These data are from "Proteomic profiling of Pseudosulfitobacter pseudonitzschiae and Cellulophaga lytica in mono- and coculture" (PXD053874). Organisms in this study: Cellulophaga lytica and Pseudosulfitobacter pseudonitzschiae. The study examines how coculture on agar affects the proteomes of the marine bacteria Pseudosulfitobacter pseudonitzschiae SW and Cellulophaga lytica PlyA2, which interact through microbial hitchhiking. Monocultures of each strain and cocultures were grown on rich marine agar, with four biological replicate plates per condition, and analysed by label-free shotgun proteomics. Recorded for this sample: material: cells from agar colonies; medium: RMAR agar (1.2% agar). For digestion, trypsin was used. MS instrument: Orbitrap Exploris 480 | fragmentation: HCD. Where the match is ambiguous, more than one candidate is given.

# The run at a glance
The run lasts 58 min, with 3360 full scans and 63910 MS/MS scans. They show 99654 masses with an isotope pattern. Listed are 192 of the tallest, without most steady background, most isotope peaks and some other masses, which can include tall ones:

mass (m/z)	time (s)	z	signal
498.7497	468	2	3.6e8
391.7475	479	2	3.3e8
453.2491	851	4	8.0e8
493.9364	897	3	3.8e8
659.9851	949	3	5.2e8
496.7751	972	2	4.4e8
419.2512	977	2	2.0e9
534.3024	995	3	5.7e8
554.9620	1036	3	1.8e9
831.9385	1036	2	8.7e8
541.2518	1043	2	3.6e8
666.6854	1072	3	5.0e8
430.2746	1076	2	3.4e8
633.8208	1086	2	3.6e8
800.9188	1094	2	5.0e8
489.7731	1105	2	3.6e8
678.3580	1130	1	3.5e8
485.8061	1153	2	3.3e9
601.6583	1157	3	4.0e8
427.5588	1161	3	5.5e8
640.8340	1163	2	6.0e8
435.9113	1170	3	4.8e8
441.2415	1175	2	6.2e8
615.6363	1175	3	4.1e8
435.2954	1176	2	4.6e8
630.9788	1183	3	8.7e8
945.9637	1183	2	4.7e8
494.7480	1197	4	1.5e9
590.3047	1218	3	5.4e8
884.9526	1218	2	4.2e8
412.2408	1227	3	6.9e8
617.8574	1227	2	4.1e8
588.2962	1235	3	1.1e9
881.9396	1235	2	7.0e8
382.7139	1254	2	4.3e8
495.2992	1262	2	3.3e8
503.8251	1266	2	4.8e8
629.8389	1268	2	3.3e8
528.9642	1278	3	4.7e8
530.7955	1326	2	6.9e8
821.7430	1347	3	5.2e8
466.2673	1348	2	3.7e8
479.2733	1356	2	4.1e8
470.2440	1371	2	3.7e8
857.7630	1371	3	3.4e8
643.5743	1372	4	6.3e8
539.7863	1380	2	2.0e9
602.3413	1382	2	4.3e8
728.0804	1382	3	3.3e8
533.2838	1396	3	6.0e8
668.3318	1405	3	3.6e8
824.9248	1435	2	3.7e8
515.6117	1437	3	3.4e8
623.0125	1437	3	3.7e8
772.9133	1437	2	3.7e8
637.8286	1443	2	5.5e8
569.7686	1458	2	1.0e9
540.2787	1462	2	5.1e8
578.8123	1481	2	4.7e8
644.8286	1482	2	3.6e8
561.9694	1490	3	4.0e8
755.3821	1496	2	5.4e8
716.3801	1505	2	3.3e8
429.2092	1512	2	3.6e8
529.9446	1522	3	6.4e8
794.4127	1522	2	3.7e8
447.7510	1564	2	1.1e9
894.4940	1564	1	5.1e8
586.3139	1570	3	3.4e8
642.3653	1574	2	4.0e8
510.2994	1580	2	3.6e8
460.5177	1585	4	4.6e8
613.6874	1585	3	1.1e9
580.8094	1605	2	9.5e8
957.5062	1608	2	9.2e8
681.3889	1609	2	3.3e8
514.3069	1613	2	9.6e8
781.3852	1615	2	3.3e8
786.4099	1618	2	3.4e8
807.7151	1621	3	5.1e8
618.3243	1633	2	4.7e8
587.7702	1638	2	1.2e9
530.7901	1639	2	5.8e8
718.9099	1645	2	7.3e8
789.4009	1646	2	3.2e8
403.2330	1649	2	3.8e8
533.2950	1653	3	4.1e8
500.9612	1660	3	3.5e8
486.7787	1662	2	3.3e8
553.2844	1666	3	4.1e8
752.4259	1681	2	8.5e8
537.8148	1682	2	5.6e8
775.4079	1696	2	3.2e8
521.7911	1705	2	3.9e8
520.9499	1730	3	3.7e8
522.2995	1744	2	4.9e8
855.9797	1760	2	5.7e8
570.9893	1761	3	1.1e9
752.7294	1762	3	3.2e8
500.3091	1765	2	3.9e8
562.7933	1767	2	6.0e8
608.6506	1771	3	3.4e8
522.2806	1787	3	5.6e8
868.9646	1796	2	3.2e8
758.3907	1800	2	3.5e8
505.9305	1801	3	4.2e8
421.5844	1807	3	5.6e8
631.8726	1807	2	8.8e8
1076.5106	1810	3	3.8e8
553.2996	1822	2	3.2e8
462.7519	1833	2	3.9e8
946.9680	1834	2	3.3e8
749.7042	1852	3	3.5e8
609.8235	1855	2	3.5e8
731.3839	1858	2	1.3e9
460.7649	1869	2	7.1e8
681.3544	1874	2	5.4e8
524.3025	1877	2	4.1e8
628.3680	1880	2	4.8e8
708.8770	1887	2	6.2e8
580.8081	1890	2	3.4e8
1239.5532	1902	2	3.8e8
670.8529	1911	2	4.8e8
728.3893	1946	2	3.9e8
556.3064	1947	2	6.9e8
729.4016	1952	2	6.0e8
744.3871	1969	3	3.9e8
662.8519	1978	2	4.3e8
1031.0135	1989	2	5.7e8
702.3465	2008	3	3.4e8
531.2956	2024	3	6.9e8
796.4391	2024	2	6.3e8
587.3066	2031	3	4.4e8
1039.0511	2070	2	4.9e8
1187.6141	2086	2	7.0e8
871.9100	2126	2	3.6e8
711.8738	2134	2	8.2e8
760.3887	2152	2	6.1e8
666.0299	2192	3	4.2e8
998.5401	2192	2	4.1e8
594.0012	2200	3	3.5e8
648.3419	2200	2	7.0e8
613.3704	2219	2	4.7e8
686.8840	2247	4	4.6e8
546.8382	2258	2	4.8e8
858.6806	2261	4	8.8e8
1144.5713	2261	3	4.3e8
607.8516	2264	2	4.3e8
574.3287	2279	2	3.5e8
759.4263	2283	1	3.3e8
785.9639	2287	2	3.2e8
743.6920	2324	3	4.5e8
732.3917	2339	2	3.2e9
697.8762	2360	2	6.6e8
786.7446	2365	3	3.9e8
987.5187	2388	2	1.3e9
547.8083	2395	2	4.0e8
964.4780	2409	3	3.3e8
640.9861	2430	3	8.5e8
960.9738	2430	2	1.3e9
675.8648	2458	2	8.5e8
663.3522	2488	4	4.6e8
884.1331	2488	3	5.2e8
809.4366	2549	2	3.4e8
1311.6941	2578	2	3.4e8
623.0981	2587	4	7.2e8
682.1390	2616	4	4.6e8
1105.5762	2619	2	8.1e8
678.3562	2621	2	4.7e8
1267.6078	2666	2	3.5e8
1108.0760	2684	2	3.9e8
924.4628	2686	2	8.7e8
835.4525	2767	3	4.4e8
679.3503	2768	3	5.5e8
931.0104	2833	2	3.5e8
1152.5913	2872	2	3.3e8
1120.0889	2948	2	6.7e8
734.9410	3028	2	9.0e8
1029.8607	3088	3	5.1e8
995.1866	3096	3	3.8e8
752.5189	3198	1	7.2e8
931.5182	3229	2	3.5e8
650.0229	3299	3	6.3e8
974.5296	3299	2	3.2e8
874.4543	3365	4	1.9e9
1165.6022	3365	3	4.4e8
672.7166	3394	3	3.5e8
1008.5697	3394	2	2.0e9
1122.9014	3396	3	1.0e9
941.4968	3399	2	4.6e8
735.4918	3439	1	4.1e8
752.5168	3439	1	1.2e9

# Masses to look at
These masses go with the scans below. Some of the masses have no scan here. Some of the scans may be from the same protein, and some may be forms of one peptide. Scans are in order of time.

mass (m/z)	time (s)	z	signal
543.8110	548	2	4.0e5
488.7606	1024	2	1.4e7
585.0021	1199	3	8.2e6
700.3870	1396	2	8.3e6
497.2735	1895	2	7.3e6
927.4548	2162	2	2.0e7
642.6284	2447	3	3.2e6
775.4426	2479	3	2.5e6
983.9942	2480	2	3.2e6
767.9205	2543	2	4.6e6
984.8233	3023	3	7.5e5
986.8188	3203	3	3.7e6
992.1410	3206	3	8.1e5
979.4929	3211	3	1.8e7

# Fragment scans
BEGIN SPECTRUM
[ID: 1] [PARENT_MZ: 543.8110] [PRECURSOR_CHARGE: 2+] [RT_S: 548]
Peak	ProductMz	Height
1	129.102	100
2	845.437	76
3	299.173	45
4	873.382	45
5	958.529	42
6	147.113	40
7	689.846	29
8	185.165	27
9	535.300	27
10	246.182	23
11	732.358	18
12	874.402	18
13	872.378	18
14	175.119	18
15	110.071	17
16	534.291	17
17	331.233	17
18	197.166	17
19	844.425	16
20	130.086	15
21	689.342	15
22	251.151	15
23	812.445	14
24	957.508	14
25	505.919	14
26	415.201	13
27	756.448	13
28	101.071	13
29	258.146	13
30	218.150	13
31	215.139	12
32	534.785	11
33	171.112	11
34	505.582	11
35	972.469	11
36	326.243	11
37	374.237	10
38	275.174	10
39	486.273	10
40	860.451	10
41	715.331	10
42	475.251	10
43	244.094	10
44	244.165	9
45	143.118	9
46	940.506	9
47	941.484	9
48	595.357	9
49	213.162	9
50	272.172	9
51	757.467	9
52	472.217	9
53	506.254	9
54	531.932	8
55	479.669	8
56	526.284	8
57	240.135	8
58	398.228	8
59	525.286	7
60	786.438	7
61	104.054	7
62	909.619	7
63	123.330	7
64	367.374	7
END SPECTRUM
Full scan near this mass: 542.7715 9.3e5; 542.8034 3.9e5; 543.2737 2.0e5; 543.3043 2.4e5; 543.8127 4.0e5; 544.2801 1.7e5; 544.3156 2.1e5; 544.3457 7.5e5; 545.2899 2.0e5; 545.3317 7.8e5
Candidate: KILQEAEQK
Match confidence: almost certain, 99%
Protein: tRNA N6-adenosine threonylcarbamoyltransferase (tsaD, F0RIR8)
Fragment annotation: 101.071 imm(Q), 129.102 y1-H2O, 130.086 y1-NH3, 147.113 y1, 258.146 y2-NH3, 275.174 y2, 475.251 y4, 535.300 precursor-NH3²⁺, 595.357 b5-NH3, 715.331 y6-NH3, 732.358 y6, 812.445 b7, 845.437 y7, 940.506 b8, 941.484 y8-NH3, 958.529 y8

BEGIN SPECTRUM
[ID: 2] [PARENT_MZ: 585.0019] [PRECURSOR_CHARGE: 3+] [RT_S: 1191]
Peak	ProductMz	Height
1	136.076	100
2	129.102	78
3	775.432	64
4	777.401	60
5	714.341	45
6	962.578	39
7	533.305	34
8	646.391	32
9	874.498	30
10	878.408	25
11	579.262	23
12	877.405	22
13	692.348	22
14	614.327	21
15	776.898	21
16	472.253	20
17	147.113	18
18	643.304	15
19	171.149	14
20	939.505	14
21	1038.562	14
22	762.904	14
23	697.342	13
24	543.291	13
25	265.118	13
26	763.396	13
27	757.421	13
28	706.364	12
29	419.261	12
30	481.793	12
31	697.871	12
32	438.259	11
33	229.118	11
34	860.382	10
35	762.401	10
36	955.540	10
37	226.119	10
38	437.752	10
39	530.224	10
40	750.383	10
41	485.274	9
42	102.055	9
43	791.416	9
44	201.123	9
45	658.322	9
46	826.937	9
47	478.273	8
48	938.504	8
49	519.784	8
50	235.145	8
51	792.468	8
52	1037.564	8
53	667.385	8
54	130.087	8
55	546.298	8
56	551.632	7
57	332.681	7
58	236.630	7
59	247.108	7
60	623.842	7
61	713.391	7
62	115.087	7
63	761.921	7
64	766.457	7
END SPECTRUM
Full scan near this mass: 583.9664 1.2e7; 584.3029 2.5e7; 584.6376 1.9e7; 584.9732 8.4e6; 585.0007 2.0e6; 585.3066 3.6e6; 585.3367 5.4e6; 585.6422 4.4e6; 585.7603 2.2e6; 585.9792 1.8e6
Candidate: AHQQNIVPVVHQALAK
Match confidence: highly likely, 90%
Protein: tRNA N6-adenosine threonylcarbamoyltransferase (tsaD, F0RIR8)
Fragment annotation: 129.102 y1-H2O, 130.087 y1-NH3, 147.113 y1, 201.123 y2-NH3, 481.793 y9²⁺, 579.262 b5, 667.385 y6, 692.348 b6, 766.457 y7, 791.416 b7, 962.578 y9
Probable second peptide in the scan: DNKGDLAYVEINGSKK, charge 3, m/z 584.30; its peaks: 419.261 y4, 530.224 b5, 533.305 y5, 643.304 b6, 646.391 y6, 714.341 b7, 775.432 y7, 874.498 y8, 877.405 b8, 1037.564 y9

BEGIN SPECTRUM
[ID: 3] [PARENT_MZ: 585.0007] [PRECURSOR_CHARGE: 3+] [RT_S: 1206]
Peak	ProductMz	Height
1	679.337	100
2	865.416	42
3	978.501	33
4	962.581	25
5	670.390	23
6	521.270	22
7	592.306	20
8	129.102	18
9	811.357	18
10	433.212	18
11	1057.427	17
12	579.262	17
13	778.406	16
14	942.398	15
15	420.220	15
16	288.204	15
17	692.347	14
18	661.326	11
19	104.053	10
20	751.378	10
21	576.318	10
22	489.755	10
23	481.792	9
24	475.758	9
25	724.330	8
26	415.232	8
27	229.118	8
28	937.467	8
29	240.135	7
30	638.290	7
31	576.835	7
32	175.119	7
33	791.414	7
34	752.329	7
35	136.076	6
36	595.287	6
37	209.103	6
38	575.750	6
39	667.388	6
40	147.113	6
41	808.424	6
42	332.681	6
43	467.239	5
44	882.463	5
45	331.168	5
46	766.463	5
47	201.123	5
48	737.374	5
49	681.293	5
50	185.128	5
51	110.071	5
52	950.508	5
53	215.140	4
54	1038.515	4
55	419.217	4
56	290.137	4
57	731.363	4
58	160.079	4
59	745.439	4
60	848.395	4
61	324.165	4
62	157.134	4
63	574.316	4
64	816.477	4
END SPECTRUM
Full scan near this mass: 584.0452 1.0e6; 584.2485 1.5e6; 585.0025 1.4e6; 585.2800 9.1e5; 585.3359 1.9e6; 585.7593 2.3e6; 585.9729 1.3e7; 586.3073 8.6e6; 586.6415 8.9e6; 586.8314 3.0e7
Same precursor as scan 2 and at about the same time. Shared peaks include that scan's b5, b6, b7, y1, y6, y7, y9 and y9²⁺.
Candidate: AHQQNIVPVVHQALAK
Match confidence: highly likely, 90%
Protein: tRNA N6-adenosine threonylcarbamoyltransferase (tsaD, F0RIR8)
Fragment annotation: 110.071 imm(H), 129.102 y1-H2O, 147.113 y1, 160.079 b3-H2O²⁺, 201.123 y2-NH3, 209.103 b2, 290.137 b5²⁺, 481.792 y9²⁺, 579.262 b5, 667.388 y6, 692.347 b6, 766.463 y7, 791.414 b7, 962.581 y9
Probable second peptide in the scan: IDMSEYQER, charge 2, m/z 585.76; its peaks: 175.119 y1, 229.118 b2, 595.287 y4, 724.330 y5, 811.357 y6, 942.398 y7, 1057.427 y8

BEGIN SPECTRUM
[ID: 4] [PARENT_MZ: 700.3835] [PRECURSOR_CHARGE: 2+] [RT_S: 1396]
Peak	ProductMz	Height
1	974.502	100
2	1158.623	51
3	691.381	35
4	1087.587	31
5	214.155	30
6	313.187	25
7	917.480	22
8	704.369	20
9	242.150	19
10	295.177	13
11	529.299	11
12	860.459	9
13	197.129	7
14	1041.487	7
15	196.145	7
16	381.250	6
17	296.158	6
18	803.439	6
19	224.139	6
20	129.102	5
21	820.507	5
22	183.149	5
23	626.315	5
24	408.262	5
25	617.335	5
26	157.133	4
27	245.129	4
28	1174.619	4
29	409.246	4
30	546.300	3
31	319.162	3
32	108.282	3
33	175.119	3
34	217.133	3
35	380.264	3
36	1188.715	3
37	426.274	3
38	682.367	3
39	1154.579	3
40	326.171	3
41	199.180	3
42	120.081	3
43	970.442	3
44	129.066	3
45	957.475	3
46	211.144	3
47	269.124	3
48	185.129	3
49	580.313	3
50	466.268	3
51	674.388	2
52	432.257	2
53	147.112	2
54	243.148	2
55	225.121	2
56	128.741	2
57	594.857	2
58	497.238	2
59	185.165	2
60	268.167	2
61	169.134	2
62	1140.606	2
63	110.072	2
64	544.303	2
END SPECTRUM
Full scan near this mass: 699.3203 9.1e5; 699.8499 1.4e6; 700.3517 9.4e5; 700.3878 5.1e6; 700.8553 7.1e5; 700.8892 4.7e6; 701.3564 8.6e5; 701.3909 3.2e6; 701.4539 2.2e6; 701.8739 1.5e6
Candidate: QIAIGGGVSANSGIR
Match confidence: highly likely, 90%
Protein: tRNA N6-adenosine threonylcarbamoyltransferase (tsaD, F0RIR8)
Fragment annotation: 157.133 internal IA-CO, 175.119 y1, 185.129 internal IA, 214.155 a2, 224.139 b2-H2O, 225.121 b2-NH3, 242.150 b2, 295.177 b3-H2O, 296.158 b3-NH3, 313.187 b3, 408.262 b4-H2O, 409.246 b4-NH3, 426.274 b4, 432.257 y4, 466.268 b5-NH3, 546.300 y5, 580.313 b7-NH3, 617.335 y6, 691.381 precursor-H2O²⁺, 704.369 y7, 803.439 y8, 860.459 y9, 917.480 y10, 957.475 y11-NH3, 974.502 y11, 1087.587 y12, 1140.606 y13-H2O, 1158.623 y13

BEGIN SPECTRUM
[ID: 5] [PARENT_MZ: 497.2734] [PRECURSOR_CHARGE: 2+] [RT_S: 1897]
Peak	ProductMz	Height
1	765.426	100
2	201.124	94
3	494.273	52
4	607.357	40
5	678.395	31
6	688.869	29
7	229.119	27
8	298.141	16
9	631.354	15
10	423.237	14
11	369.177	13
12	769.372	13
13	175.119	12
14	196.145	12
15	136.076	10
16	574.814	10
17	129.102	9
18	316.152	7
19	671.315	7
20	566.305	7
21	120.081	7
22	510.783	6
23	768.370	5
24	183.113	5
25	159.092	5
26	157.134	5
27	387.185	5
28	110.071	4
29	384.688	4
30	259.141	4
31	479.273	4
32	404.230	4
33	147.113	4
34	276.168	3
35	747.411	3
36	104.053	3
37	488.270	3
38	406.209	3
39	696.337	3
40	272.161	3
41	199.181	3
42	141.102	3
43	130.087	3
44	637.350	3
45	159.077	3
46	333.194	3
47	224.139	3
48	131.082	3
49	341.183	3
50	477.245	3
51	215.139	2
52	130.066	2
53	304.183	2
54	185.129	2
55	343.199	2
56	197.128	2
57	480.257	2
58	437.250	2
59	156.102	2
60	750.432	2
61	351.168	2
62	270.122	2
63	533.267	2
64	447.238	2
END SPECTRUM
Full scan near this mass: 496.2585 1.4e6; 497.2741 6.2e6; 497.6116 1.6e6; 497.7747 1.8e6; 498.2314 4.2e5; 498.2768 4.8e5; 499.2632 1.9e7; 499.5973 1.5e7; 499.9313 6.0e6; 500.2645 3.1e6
Candidate: DLSAIAFTR
Match confidence: almost certain, 99%
Protein: tRNA N6-adenosine threonylcarbamoyltransferase (tsaD, F0RIR8)
Fragment annotation: 120.081 imm(F), 131.082 internal SA-CO, 157.134 internal AI-CO, 159.077 internal SA, 175.119 y1, 185.129 internal AI, 201.124 a2, 229.119 b2, 259.141 y2-NH3, 272.161 internal LSA, 276.168 y2, 298.141 b3-H2O, 304.183 y5²⁺, 316.152 b3, 343.199 internal SAIA, 369.177 b4-H2O, 387.185 b4, 406.209 y3-NH3, 423.237 y3, 477.245 y4-NH3, 488.270 precursor-H2O²⁺, 494.273 y4, 607.357 y5, 678.395 y6, 747.411 y7-H2O, 765.426 y7

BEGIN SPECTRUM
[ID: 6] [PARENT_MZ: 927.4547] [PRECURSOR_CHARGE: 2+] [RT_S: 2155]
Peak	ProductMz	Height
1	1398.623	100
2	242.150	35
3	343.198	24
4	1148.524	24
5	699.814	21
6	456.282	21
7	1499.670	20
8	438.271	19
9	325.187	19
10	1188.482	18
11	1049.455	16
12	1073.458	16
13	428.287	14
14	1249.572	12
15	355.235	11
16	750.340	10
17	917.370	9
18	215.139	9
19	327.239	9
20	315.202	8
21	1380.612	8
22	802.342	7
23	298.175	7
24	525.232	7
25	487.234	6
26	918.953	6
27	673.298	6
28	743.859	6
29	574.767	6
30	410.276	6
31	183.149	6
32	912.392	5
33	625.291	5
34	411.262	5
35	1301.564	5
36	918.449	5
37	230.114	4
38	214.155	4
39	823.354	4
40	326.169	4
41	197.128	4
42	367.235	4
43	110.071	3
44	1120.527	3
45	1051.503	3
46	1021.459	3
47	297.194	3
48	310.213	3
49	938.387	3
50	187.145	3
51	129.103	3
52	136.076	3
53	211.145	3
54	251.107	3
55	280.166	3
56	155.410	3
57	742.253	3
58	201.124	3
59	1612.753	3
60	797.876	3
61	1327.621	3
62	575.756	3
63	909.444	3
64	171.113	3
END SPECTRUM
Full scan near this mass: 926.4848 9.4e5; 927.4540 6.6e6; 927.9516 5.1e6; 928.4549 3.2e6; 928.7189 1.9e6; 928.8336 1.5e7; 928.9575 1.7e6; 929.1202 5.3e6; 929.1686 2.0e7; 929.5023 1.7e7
Candidate: AGILTPIDGVDEGEHVTM
Match confidence: almost certain, 99%
Protein: Beta sliding clamp (Celly_3202, F0REK4)
Fragment annotation: 110.071 imm(H), 171.113 internal GI, 183.149 internal PI-CO, 187.145 internal LT-CO, 197.128 internal LT-H2O, 201.124 internal VT, 211.145 internal PI, 214.155 a3, 215.139 internal LT, 242.150 b3, 251.107 y2, 326.169 internal PID, 327.239 a4, 355.235 b4, 428.287 a5, 438.271 b5-H2O, 456.282 b5, 487.234 y4, 673.298 y6, 699.814 y13²⁺, 743.859 b15-H2O²⁺, 750.340 y14²⁺, 797.876 y15-H2O²⁺, 802.342 y7, 917.370 y8, 918.449 precursor-H2O²⁺, 918.953 precursor-H2O²⁺ iso1, 1073.458 y10, 1188.482 y11, 1301.564 y12, 1380.612 y13-H2O, 1398.623 y13, 1499.670 y14, 1612.753 y15

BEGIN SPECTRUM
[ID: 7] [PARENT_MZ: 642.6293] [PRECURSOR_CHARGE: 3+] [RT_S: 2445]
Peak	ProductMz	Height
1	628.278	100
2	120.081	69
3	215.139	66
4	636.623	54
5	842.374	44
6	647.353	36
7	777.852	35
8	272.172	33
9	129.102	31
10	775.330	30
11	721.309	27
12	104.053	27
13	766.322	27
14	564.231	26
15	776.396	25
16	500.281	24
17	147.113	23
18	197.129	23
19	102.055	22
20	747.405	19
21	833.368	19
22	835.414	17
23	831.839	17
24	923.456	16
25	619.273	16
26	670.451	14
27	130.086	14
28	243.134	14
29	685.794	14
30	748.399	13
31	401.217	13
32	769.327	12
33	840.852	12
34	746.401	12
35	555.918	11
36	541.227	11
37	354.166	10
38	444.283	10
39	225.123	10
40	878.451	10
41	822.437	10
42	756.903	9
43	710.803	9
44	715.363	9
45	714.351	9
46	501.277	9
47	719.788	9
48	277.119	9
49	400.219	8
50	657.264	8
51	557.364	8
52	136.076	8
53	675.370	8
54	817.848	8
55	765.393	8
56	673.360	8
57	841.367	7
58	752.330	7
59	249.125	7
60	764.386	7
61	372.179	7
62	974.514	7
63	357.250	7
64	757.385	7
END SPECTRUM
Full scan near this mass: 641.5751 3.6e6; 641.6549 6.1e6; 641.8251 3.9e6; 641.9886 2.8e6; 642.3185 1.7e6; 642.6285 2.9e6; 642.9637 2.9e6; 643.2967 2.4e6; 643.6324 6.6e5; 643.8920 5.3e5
Candidate: unknown
A peptide near this m/z would explain some peaks: DGKVTVNFIKNEPSLFEFVEPR, charge 4, m/z 642.09; its peaks: 272.172 y2, 400.219 b4, 401.217 y3, 500.281 y4, 647.353 y5, 776.396 y6, 923.456 y7

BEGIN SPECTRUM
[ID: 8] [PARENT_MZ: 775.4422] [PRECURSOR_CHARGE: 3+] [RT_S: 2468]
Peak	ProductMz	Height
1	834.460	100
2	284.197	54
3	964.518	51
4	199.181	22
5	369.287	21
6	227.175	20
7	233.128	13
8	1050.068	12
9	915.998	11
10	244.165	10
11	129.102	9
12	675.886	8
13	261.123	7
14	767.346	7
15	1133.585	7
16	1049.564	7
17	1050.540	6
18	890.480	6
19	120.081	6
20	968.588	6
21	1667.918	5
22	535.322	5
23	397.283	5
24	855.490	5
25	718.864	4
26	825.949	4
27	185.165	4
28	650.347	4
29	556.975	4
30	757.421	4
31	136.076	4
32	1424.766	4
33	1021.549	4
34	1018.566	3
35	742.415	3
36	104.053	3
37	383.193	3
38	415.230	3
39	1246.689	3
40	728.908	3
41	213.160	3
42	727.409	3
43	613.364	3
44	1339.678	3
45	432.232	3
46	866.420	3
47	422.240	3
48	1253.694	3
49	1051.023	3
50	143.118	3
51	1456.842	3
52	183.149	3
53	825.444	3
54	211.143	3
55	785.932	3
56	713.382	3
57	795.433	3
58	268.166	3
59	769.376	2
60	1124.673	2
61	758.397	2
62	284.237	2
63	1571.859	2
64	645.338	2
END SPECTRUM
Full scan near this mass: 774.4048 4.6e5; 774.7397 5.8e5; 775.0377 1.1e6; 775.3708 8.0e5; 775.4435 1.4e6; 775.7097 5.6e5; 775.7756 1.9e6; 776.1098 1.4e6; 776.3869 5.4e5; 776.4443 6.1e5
Candidate: ILGLPYPGGPLIDKYAQLGNPK
Match confidence: almost certain, 99%
Protein: tRNA N6-adenosine threonylcarbamoyltransferase (tsaD, F0RIR8)
Fragment annotation: 129.102 y1-H2O, 136.076 imm(Y), 183.149 internal LP-CO, 199.181 a2, 211.143 internal LP, 227.175 b2, 233.128 internal PY-CO, 244.165 y2, 261.123 internal PY, 268.166 internal GLP, 284.197 b3, 369.287 a4, 397.283 b4, 415.230 y4, 422.240 internal PGGPL, 535.322 internal PGGPLI, 727.409 y7, 728.908 y13²⁺, 757.421 y14²⁺, 785.932 y15²⁺, 825.949 y16-NH3²⁺, 834.460 y16²⁺, 890.480 y8, 915.998 y17²⁺, 964.518 y18²⁺, 1018.566 y9, 1049.564 y20²⁺, 1050.068 y20²⁺ iso1, 1133.585 y10, 1246.689 y11, 1667.918 y16

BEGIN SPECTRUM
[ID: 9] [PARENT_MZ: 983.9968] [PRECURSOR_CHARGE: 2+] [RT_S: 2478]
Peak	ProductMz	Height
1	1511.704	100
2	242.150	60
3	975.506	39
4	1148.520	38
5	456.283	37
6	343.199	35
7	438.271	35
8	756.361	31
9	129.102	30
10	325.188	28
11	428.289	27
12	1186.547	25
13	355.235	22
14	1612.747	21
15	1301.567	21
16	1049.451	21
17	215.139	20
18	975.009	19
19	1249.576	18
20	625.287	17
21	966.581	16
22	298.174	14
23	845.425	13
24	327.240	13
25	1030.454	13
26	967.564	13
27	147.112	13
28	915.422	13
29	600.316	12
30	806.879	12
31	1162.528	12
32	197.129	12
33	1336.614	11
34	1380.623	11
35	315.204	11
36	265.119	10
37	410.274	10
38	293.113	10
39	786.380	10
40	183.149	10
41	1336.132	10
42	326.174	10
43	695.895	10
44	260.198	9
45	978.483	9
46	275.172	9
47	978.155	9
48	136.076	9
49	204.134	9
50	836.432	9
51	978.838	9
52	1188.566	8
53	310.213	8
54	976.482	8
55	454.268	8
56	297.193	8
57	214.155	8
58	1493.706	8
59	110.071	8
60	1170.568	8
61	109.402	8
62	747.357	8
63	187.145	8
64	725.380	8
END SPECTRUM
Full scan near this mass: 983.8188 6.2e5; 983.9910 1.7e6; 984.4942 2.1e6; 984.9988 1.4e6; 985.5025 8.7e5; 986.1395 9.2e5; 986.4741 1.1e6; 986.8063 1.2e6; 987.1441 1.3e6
Against scan 6, the neutral mass is about 113.08 Da heavier. The peaks in common include scan 6's b3, b4 and b5. Moved by the same mass: scan 6's y4 to 600.316 (y5 here), y6 to 786.380 (y7 here), y7 to 915.422 (y8 here), y8 to 1030.454 (y9 here), y10 to 1186.547 (y11 here).
Candidate: AGILTPIDGVDEGEHVTML
Match confidence: almost certain, 99%
Protein: Beta sliding clamp (Celly_3202, F0REK4)
Fragment annotation: 110.071 imm(H), 187.145 internal LT-CO, 197.129 internal LT-H2O, 214.155 a3, 215.139 internal LT, 242.150 b3, 327.240 a4, 355.235 b4, 428.289 a5, 438.271 b5-H2O, 456.283 b5, 600.316 y5, 747.357 y14-H2O²⁺, 756.361 y14²⁺, 786.380 y7, 806.879 y15²⁺, 915.422 y8, 1030.454 y9, 1186.547 y11, 1301.567 y12, 1493.706 y14-H2O, 1511.704 y14, 1612.747 y15

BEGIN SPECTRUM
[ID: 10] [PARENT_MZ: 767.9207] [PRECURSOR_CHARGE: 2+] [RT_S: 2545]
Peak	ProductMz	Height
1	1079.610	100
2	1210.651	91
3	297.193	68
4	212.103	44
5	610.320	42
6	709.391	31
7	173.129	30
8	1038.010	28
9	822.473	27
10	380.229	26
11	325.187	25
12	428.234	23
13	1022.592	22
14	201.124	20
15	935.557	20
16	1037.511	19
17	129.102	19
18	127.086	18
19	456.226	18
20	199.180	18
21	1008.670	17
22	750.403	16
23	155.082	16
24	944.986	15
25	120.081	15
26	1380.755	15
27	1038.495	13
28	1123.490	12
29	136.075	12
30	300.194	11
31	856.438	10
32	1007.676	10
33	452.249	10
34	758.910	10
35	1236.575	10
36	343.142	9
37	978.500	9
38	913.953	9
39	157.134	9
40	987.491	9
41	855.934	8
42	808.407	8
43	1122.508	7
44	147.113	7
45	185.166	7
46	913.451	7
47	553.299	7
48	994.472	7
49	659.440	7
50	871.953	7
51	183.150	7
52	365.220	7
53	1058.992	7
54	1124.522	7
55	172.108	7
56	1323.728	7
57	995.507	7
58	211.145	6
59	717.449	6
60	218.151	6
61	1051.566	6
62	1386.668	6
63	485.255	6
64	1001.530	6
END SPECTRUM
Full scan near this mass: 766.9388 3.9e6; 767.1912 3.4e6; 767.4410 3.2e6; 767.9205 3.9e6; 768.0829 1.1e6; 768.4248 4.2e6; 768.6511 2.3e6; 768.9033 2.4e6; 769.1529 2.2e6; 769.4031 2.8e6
Candidate: GPGLMGSLLVGTSFAK
Match confidence: almost certain, 99%
Protein: tRNA N6-adenosine threonylcarbamoyltransferase (tsaD, F0RIR8)
Fragment annotation: 120.081 imm(F), 127.086 a2, 129.102 y1-H2O, 147.113 y1, 155.082 b2, 201.124 y2-NH3, 212.103 b3, 218.151 y2, 297.193 a4, 325.187 b4, 365.220 y3, 428.234 a5, 452.249 y4, 456.226 b5, 553.299 y5, 610.320 y6, 709.391 y7, 758.910 precursor-H2O²⁺, 822.473 y8, 935.557 y9, 1022.592 y10, 1079.610 y11, 1210.651 y12, 1323.728 y13, 1380.755 y14

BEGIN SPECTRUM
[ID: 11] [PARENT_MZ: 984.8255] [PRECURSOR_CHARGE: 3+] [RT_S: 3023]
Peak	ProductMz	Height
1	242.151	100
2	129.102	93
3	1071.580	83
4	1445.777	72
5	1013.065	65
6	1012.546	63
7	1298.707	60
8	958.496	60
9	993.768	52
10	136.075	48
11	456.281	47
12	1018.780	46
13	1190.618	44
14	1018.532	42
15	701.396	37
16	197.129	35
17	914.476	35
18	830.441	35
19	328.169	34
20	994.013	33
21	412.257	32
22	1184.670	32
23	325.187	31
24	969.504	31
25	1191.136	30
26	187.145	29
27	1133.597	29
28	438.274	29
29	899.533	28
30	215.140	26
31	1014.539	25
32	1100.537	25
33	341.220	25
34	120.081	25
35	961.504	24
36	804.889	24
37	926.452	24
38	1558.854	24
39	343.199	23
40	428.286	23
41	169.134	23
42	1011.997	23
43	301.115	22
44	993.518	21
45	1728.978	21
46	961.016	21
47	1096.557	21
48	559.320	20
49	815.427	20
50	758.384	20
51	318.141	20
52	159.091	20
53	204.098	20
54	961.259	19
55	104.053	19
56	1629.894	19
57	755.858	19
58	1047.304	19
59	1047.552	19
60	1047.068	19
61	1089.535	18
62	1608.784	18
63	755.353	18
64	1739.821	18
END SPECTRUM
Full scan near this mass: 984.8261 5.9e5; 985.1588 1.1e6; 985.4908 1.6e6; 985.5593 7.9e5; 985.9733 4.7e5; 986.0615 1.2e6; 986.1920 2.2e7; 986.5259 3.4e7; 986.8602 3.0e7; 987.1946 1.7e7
Candidate: AGILTPIDGVDEGEHVTM[+15.9949]LVMPVMLNNA
Match confidence: about even, 50%
Other candidates: AGILTPIDGVDEGEHVTMLVM[+15.9949]PVMLNNA (less likely, 10%); something else (about even, 40%)
Protein: Beta sliding clamp (Celly_3202, F0REK4), if the peptide is right
Fragment annotation, assuming the first: 104.053 imm(M), 204.098 y2, 242.151 b3, 301.115 y3-NH3, 318.141 y3, 428.286 a5, 438.274 b5-H2O, 456.281 b5, 758.384 y7, 926.452 b18²⁺
Probable second peptide in the scan: IQVALFNILQEGDIQIR, charge 2, m/z 985.56; its peaks: 341.220 b3, 412.257 b4, 701.396 y6, 830.441 y7, 899.533 b8, 958.496 y8, 1071.580 y9, 1184.670 y10, 1298.707 y11, 1445.777 y12, 1558.854 y13, 1629.894 y14

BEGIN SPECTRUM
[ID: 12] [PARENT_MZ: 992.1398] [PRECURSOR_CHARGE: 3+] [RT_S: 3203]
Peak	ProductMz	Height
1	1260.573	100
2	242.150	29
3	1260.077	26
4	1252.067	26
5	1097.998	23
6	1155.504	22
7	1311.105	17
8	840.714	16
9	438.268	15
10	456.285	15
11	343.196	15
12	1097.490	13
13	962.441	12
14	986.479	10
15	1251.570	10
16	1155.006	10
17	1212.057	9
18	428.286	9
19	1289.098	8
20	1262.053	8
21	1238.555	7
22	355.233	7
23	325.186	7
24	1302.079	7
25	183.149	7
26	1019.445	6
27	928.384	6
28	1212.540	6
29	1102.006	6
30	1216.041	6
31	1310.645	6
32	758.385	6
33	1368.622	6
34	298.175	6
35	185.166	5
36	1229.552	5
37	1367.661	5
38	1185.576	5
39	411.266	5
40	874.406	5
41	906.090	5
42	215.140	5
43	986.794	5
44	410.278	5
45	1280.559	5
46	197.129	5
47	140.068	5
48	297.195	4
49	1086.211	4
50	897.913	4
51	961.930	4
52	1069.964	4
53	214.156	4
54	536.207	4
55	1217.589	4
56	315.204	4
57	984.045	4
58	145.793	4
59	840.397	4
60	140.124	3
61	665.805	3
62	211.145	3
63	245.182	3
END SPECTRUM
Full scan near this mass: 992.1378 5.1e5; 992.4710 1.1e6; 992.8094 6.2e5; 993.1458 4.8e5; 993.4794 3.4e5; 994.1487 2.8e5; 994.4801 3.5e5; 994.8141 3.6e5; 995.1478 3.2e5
Candidate: AGILTPIDGVDEGEHVTMLVMPVMLNNA, carrying a calcium ion in place of two protons (+37.947 Da) at an undetermined site
Match confidence: about even, 40%
Other candidates: something else (about even, 60%)
Protein: Beta sliding clamp (Celly_3202, F0REK4), if the peptide is right
Fragment annotation: 214.156 a3, 242.150 b3, 355.233 b4, 428.286 a5, 438.268 b5-H2O, 456.285 b5, 758.385 y7, 961.930 y17²⁺, 986.479 precursor-NH3³⁺, 1019.445 y18²⁺, 1097.490 y20²⁺, 1097.998 y20²⁺ iso1, 1155.006 y21²⁺, 1155.504 y21²⁺ iso1, 1251.570 y23-NH3²⁺, 1252.067 y23-NH3²⁺ iso1, 1260.077 y23²⁺, 1302.079 y24-NH3²⁺

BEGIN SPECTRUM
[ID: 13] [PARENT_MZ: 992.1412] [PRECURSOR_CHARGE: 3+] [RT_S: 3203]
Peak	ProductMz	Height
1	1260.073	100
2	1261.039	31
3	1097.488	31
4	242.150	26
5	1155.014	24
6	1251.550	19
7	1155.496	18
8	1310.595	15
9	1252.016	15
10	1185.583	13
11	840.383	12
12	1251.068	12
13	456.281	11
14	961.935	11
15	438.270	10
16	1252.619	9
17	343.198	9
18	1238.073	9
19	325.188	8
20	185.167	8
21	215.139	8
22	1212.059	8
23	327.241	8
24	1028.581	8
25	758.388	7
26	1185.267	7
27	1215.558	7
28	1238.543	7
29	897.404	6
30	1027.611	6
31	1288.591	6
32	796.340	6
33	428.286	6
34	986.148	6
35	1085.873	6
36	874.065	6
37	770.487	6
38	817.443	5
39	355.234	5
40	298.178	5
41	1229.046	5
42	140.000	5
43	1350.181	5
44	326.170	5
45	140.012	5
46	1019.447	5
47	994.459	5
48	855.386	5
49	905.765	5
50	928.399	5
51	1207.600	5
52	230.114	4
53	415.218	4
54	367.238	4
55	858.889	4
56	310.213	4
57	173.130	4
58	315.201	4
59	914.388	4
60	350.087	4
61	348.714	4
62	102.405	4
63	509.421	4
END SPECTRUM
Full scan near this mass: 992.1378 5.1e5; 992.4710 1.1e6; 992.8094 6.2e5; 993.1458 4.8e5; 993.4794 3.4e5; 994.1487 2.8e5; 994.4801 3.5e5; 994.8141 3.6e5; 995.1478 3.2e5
Candidate: AGILTPIDGVDEGEHVTMLVMPVMLNNA, carrying a calcium ion in place of two protons (+37.947 Da) at an undetermined site
Match confidence: about even, 40%
Other candidates: something else (about even, 60%)
Protein: Beta sliding clamp (Celly_3202, F0REK4), if the peptide is right
Fragment annotation: 215.139 internal LT, 242.150 b3, 326.170 internal PID, 327.241 a4, 355.234 b4, 428.286 a5, 438.270 b5-H2O, 456.281 b5, 758.388 y7, 897.404 y16²⁺, 961.935 y17²⁺, 986.148 precursor-H2O³⁺, 1019.447 y18²⁺, 1097.488 y20²⁺, 1155.014 y21²⁺, 1251.068 y23-H2O²⁺, 1251.550 y23-NH3²⁺, 1260.073 y23²⁺, 1310.595 y24²⁺

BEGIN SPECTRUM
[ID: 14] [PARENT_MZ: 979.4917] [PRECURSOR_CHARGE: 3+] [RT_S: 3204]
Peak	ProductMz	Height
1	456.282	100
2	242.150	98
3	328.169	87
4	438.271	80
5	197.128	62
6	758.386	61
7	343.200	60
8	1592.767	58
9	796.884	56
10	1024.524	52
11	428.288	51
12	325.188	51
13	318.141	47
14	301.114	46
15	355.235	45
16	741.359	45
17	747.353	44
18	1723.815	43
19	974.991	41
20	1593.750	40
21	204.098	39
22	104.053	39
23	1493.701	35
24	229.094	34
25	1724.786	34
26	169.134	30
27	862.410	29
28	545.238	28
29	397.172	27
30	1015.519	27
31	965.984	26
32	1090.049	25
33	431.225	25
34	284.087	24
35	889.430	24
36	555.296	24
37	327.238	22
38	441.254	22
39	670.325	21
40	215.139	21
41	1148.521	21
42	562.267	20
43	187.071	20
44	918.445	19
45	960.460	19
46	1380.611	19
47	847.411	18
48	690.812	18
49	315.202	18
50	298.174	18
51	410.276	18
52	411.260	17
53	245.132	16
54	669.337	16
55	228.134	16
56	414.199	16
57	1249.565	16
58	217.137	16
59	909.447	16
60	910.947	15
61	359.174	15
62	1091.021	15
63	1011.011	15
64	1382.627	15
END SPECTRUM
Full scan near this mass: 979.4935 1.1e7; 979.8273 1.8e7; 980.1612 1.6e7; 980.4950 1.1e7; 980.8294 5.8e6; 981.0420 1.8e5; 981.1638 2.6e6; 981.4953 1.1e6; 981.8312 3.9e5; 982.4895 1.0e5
Relative to scan 9, this peptide measures about 969.47 Da heavier. The peaks in common include that scan's b3, b4 and b5.
Candidate: AGILTPIDGVDEGEHVTMLVMPVMLNNA
Match confidence: highly likely, 90%
Protein: Beta sliding clamp (Celly_3202, F0REK4)
Fragment annotation: 104.053 imm(M), 169.134 internal PV-CO, 187.071 y2-NH3, 197.128 internal PV, 204.098 y2, 215.139 internal LT, 217.137 internal ML-CO, 228.134 internal LN, 229.094 internal NN, 242.150 b3, 245.132 internal ML, 301.114 y3-NH3, 318.141 y3, 327.238 a4, 328.169 internal VMP, 355.235 b4, 359.174 internal MLN, 414.199 y4-NH3, 428.288 a5, 431.225 y4, 438.271 b5-H2O, 441.254 internal LVMP, 456.282 b5, 545.238 y5-NH3, 555.296 internal PVMLN, 562.267 y5, 669.337 internal PVMLNN, 741.359 y7-NH3, 758.386 y7, 889.430 y8, 909.447 b18-H2O²⁺, 918.445 b18²⁺, 965.984 b19-H2O²⁺, 974.991 b19²⁺, 1015.519 b20-H2O²⁺, 1024.524 b20²⁺, 1090.049 b21²⁺

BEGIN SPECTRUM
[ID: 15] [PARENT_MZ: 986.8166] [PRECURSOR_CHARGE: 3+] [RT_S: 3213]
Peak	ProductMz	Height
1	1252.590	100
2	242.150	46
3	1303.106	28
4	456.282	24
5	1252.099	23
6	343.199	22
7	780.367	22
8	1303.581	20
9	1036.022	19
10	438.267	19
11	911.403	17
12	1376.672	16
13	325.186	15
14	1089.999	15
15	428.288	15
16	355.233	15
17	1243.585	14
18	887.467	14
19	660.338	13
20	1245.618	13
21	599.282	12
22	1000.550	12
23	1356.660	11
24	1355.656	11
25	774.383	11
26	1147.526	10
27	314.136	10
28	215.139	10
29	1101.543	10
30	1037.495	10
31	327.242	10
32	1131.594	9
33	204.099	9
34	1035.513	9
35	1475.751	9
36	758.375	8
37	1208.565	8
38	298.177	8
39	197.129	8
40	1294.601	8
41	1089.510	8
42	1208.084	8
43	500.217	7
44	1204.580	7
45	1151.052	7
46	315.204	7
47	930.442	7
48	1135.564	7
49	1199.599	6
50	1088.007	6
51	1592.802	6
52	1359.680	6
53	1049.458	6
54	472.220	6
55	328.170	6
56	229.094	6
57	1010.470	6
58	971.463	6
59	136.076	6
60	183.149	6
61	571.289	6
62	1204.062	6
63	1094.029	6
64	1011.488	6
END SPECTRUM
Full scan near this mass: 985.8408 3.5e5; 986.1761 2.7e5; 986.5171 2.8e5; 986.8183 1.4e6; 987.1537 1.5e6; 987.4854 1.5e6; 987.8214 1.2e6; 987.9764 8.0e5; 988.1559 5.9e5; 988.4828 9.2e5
Candidate: no peptide assigned

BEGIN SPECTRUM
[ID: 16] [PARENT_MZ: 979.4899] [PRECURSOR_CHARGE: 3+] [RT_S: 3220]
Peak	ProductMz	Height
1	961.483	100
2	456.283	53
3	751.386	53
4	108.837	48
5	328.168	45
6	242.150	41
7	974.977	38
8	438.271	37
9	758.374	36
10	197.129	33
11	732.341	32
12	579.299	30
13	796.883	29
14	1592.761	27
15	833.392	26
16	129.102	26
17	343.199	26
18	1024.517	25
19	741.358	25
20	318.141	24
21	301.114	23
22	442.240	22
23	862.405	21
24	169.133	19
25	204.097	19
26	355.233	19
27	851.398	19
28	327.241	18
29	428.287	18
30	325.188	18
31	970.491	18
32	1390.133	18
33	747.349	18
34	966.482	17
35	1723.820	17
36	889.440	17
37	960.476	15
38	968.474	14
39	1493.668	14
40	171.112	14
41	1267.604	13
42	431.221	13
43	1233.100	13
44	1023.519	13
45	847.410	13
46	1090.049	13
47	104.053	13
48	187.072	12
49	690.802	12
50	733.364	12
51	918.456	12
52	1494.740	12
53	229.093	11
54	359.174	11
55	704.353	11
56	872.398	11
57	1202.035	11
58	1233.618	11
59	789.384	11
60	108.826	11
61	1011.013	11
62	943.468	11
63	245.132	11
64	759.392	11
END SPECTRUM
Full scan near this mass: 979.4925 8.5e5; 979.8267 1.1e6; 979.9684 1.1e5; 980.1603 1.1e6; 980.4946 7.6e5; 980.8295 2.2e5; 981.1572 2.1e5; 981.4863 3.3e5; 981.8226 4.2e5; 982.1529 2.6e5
The same precursor as scan 14 and at about the same time. Shared peaks include that scan's b19²⁺, b20²⁺, b21²⁺, y2, y3, y4, y7 and y8.
Candidate: AGILTPIDGVDEGEHVTMLVMPVMLNNA
Match confidence: highly likely, 90%
Protein: Beta sliding clamp (Celly_3202, F0REK4)
Fragment annotation: 104.053 imm(M), 187.072 y2-NH3, 204.097 y2, 242.150 b3, 301.114 y3-NH3, 318.141 y3, 327.241 a4, 328.168 internal VMP, 355.233 b4, 359.174 internal MLN, 428.287 a5, 431.221 y4, 438.271 b5-H2O, 456.283 b5, 741.358 y7-NH3, 758.374 y7, 872.398 y8-NH3, 889.440 y8, 918.456 b18²⁺, 974.977 b19²⁺, 1024.517 b20²⁺, 1090.049 b21²⁺

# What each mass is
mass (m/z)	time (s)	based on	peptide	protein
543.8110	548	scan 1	KILQEAEQK	tsaD
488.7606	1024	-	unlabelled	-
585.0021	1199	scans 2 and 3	AHQQNIVPVVHQALAK	tsaD
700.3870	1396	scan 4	QIAIGGGVSANSGIR	tsaD
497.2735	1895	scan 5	DLSAIAFTR	tsaD
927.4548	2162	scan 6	AGILTPIDGVDEGEHVTM	Beta sliding clamp (F0REK4)
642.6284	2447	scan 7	unlabelled	-
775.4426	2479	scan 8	ILGLPYPGGPLIDKYAQLGNPK	tsaD
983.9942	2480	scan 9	AGILTPIDGVDEGEHVTML	Beta sliding clamp (F0REK4)
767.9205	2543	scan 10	GPGLMGSLLVGTSFAK	tsaD
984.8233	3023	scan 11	AGILTPIDGVDEGEHVTM[+15.9949]LVMPVMLNNA (only a guess)	Beta sliding clamp (F0REK4), if the peptide is right
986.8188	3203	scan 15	unlabelled	-
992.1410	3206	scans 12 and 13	AGILTPIDGVDEGEHVTMLVMPVMLNNA and a calcium ion in place of two protons (+37.947 Da), position not fixed by the fragments (only a guess)	Beta sliding clamp (F0REK4), if the peptide is right
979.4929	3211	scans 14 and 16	AGILTPIDGVDEGEHVTMLVMPVMLNNA	Beta sliding clamp (F0REK4)

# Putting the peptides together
- Scans 1, 2, 3, 4, 5, 8 and 10: 6 peptides of tRNA N6-adenosine threonylcarbamoyltransferase (tsaD, F0RIR8). These scans cover residues 71-86, 93-117, 196-217 and 289-312 of its 360 residues.
- Scans 6, 9, 14 and 16: 3 peptides of Beta sliding clamp (Celly_3202, F0REK4). These scans cover residues 346-373 of its 373 residues. Scans 11, 12 and 13 may belong here too.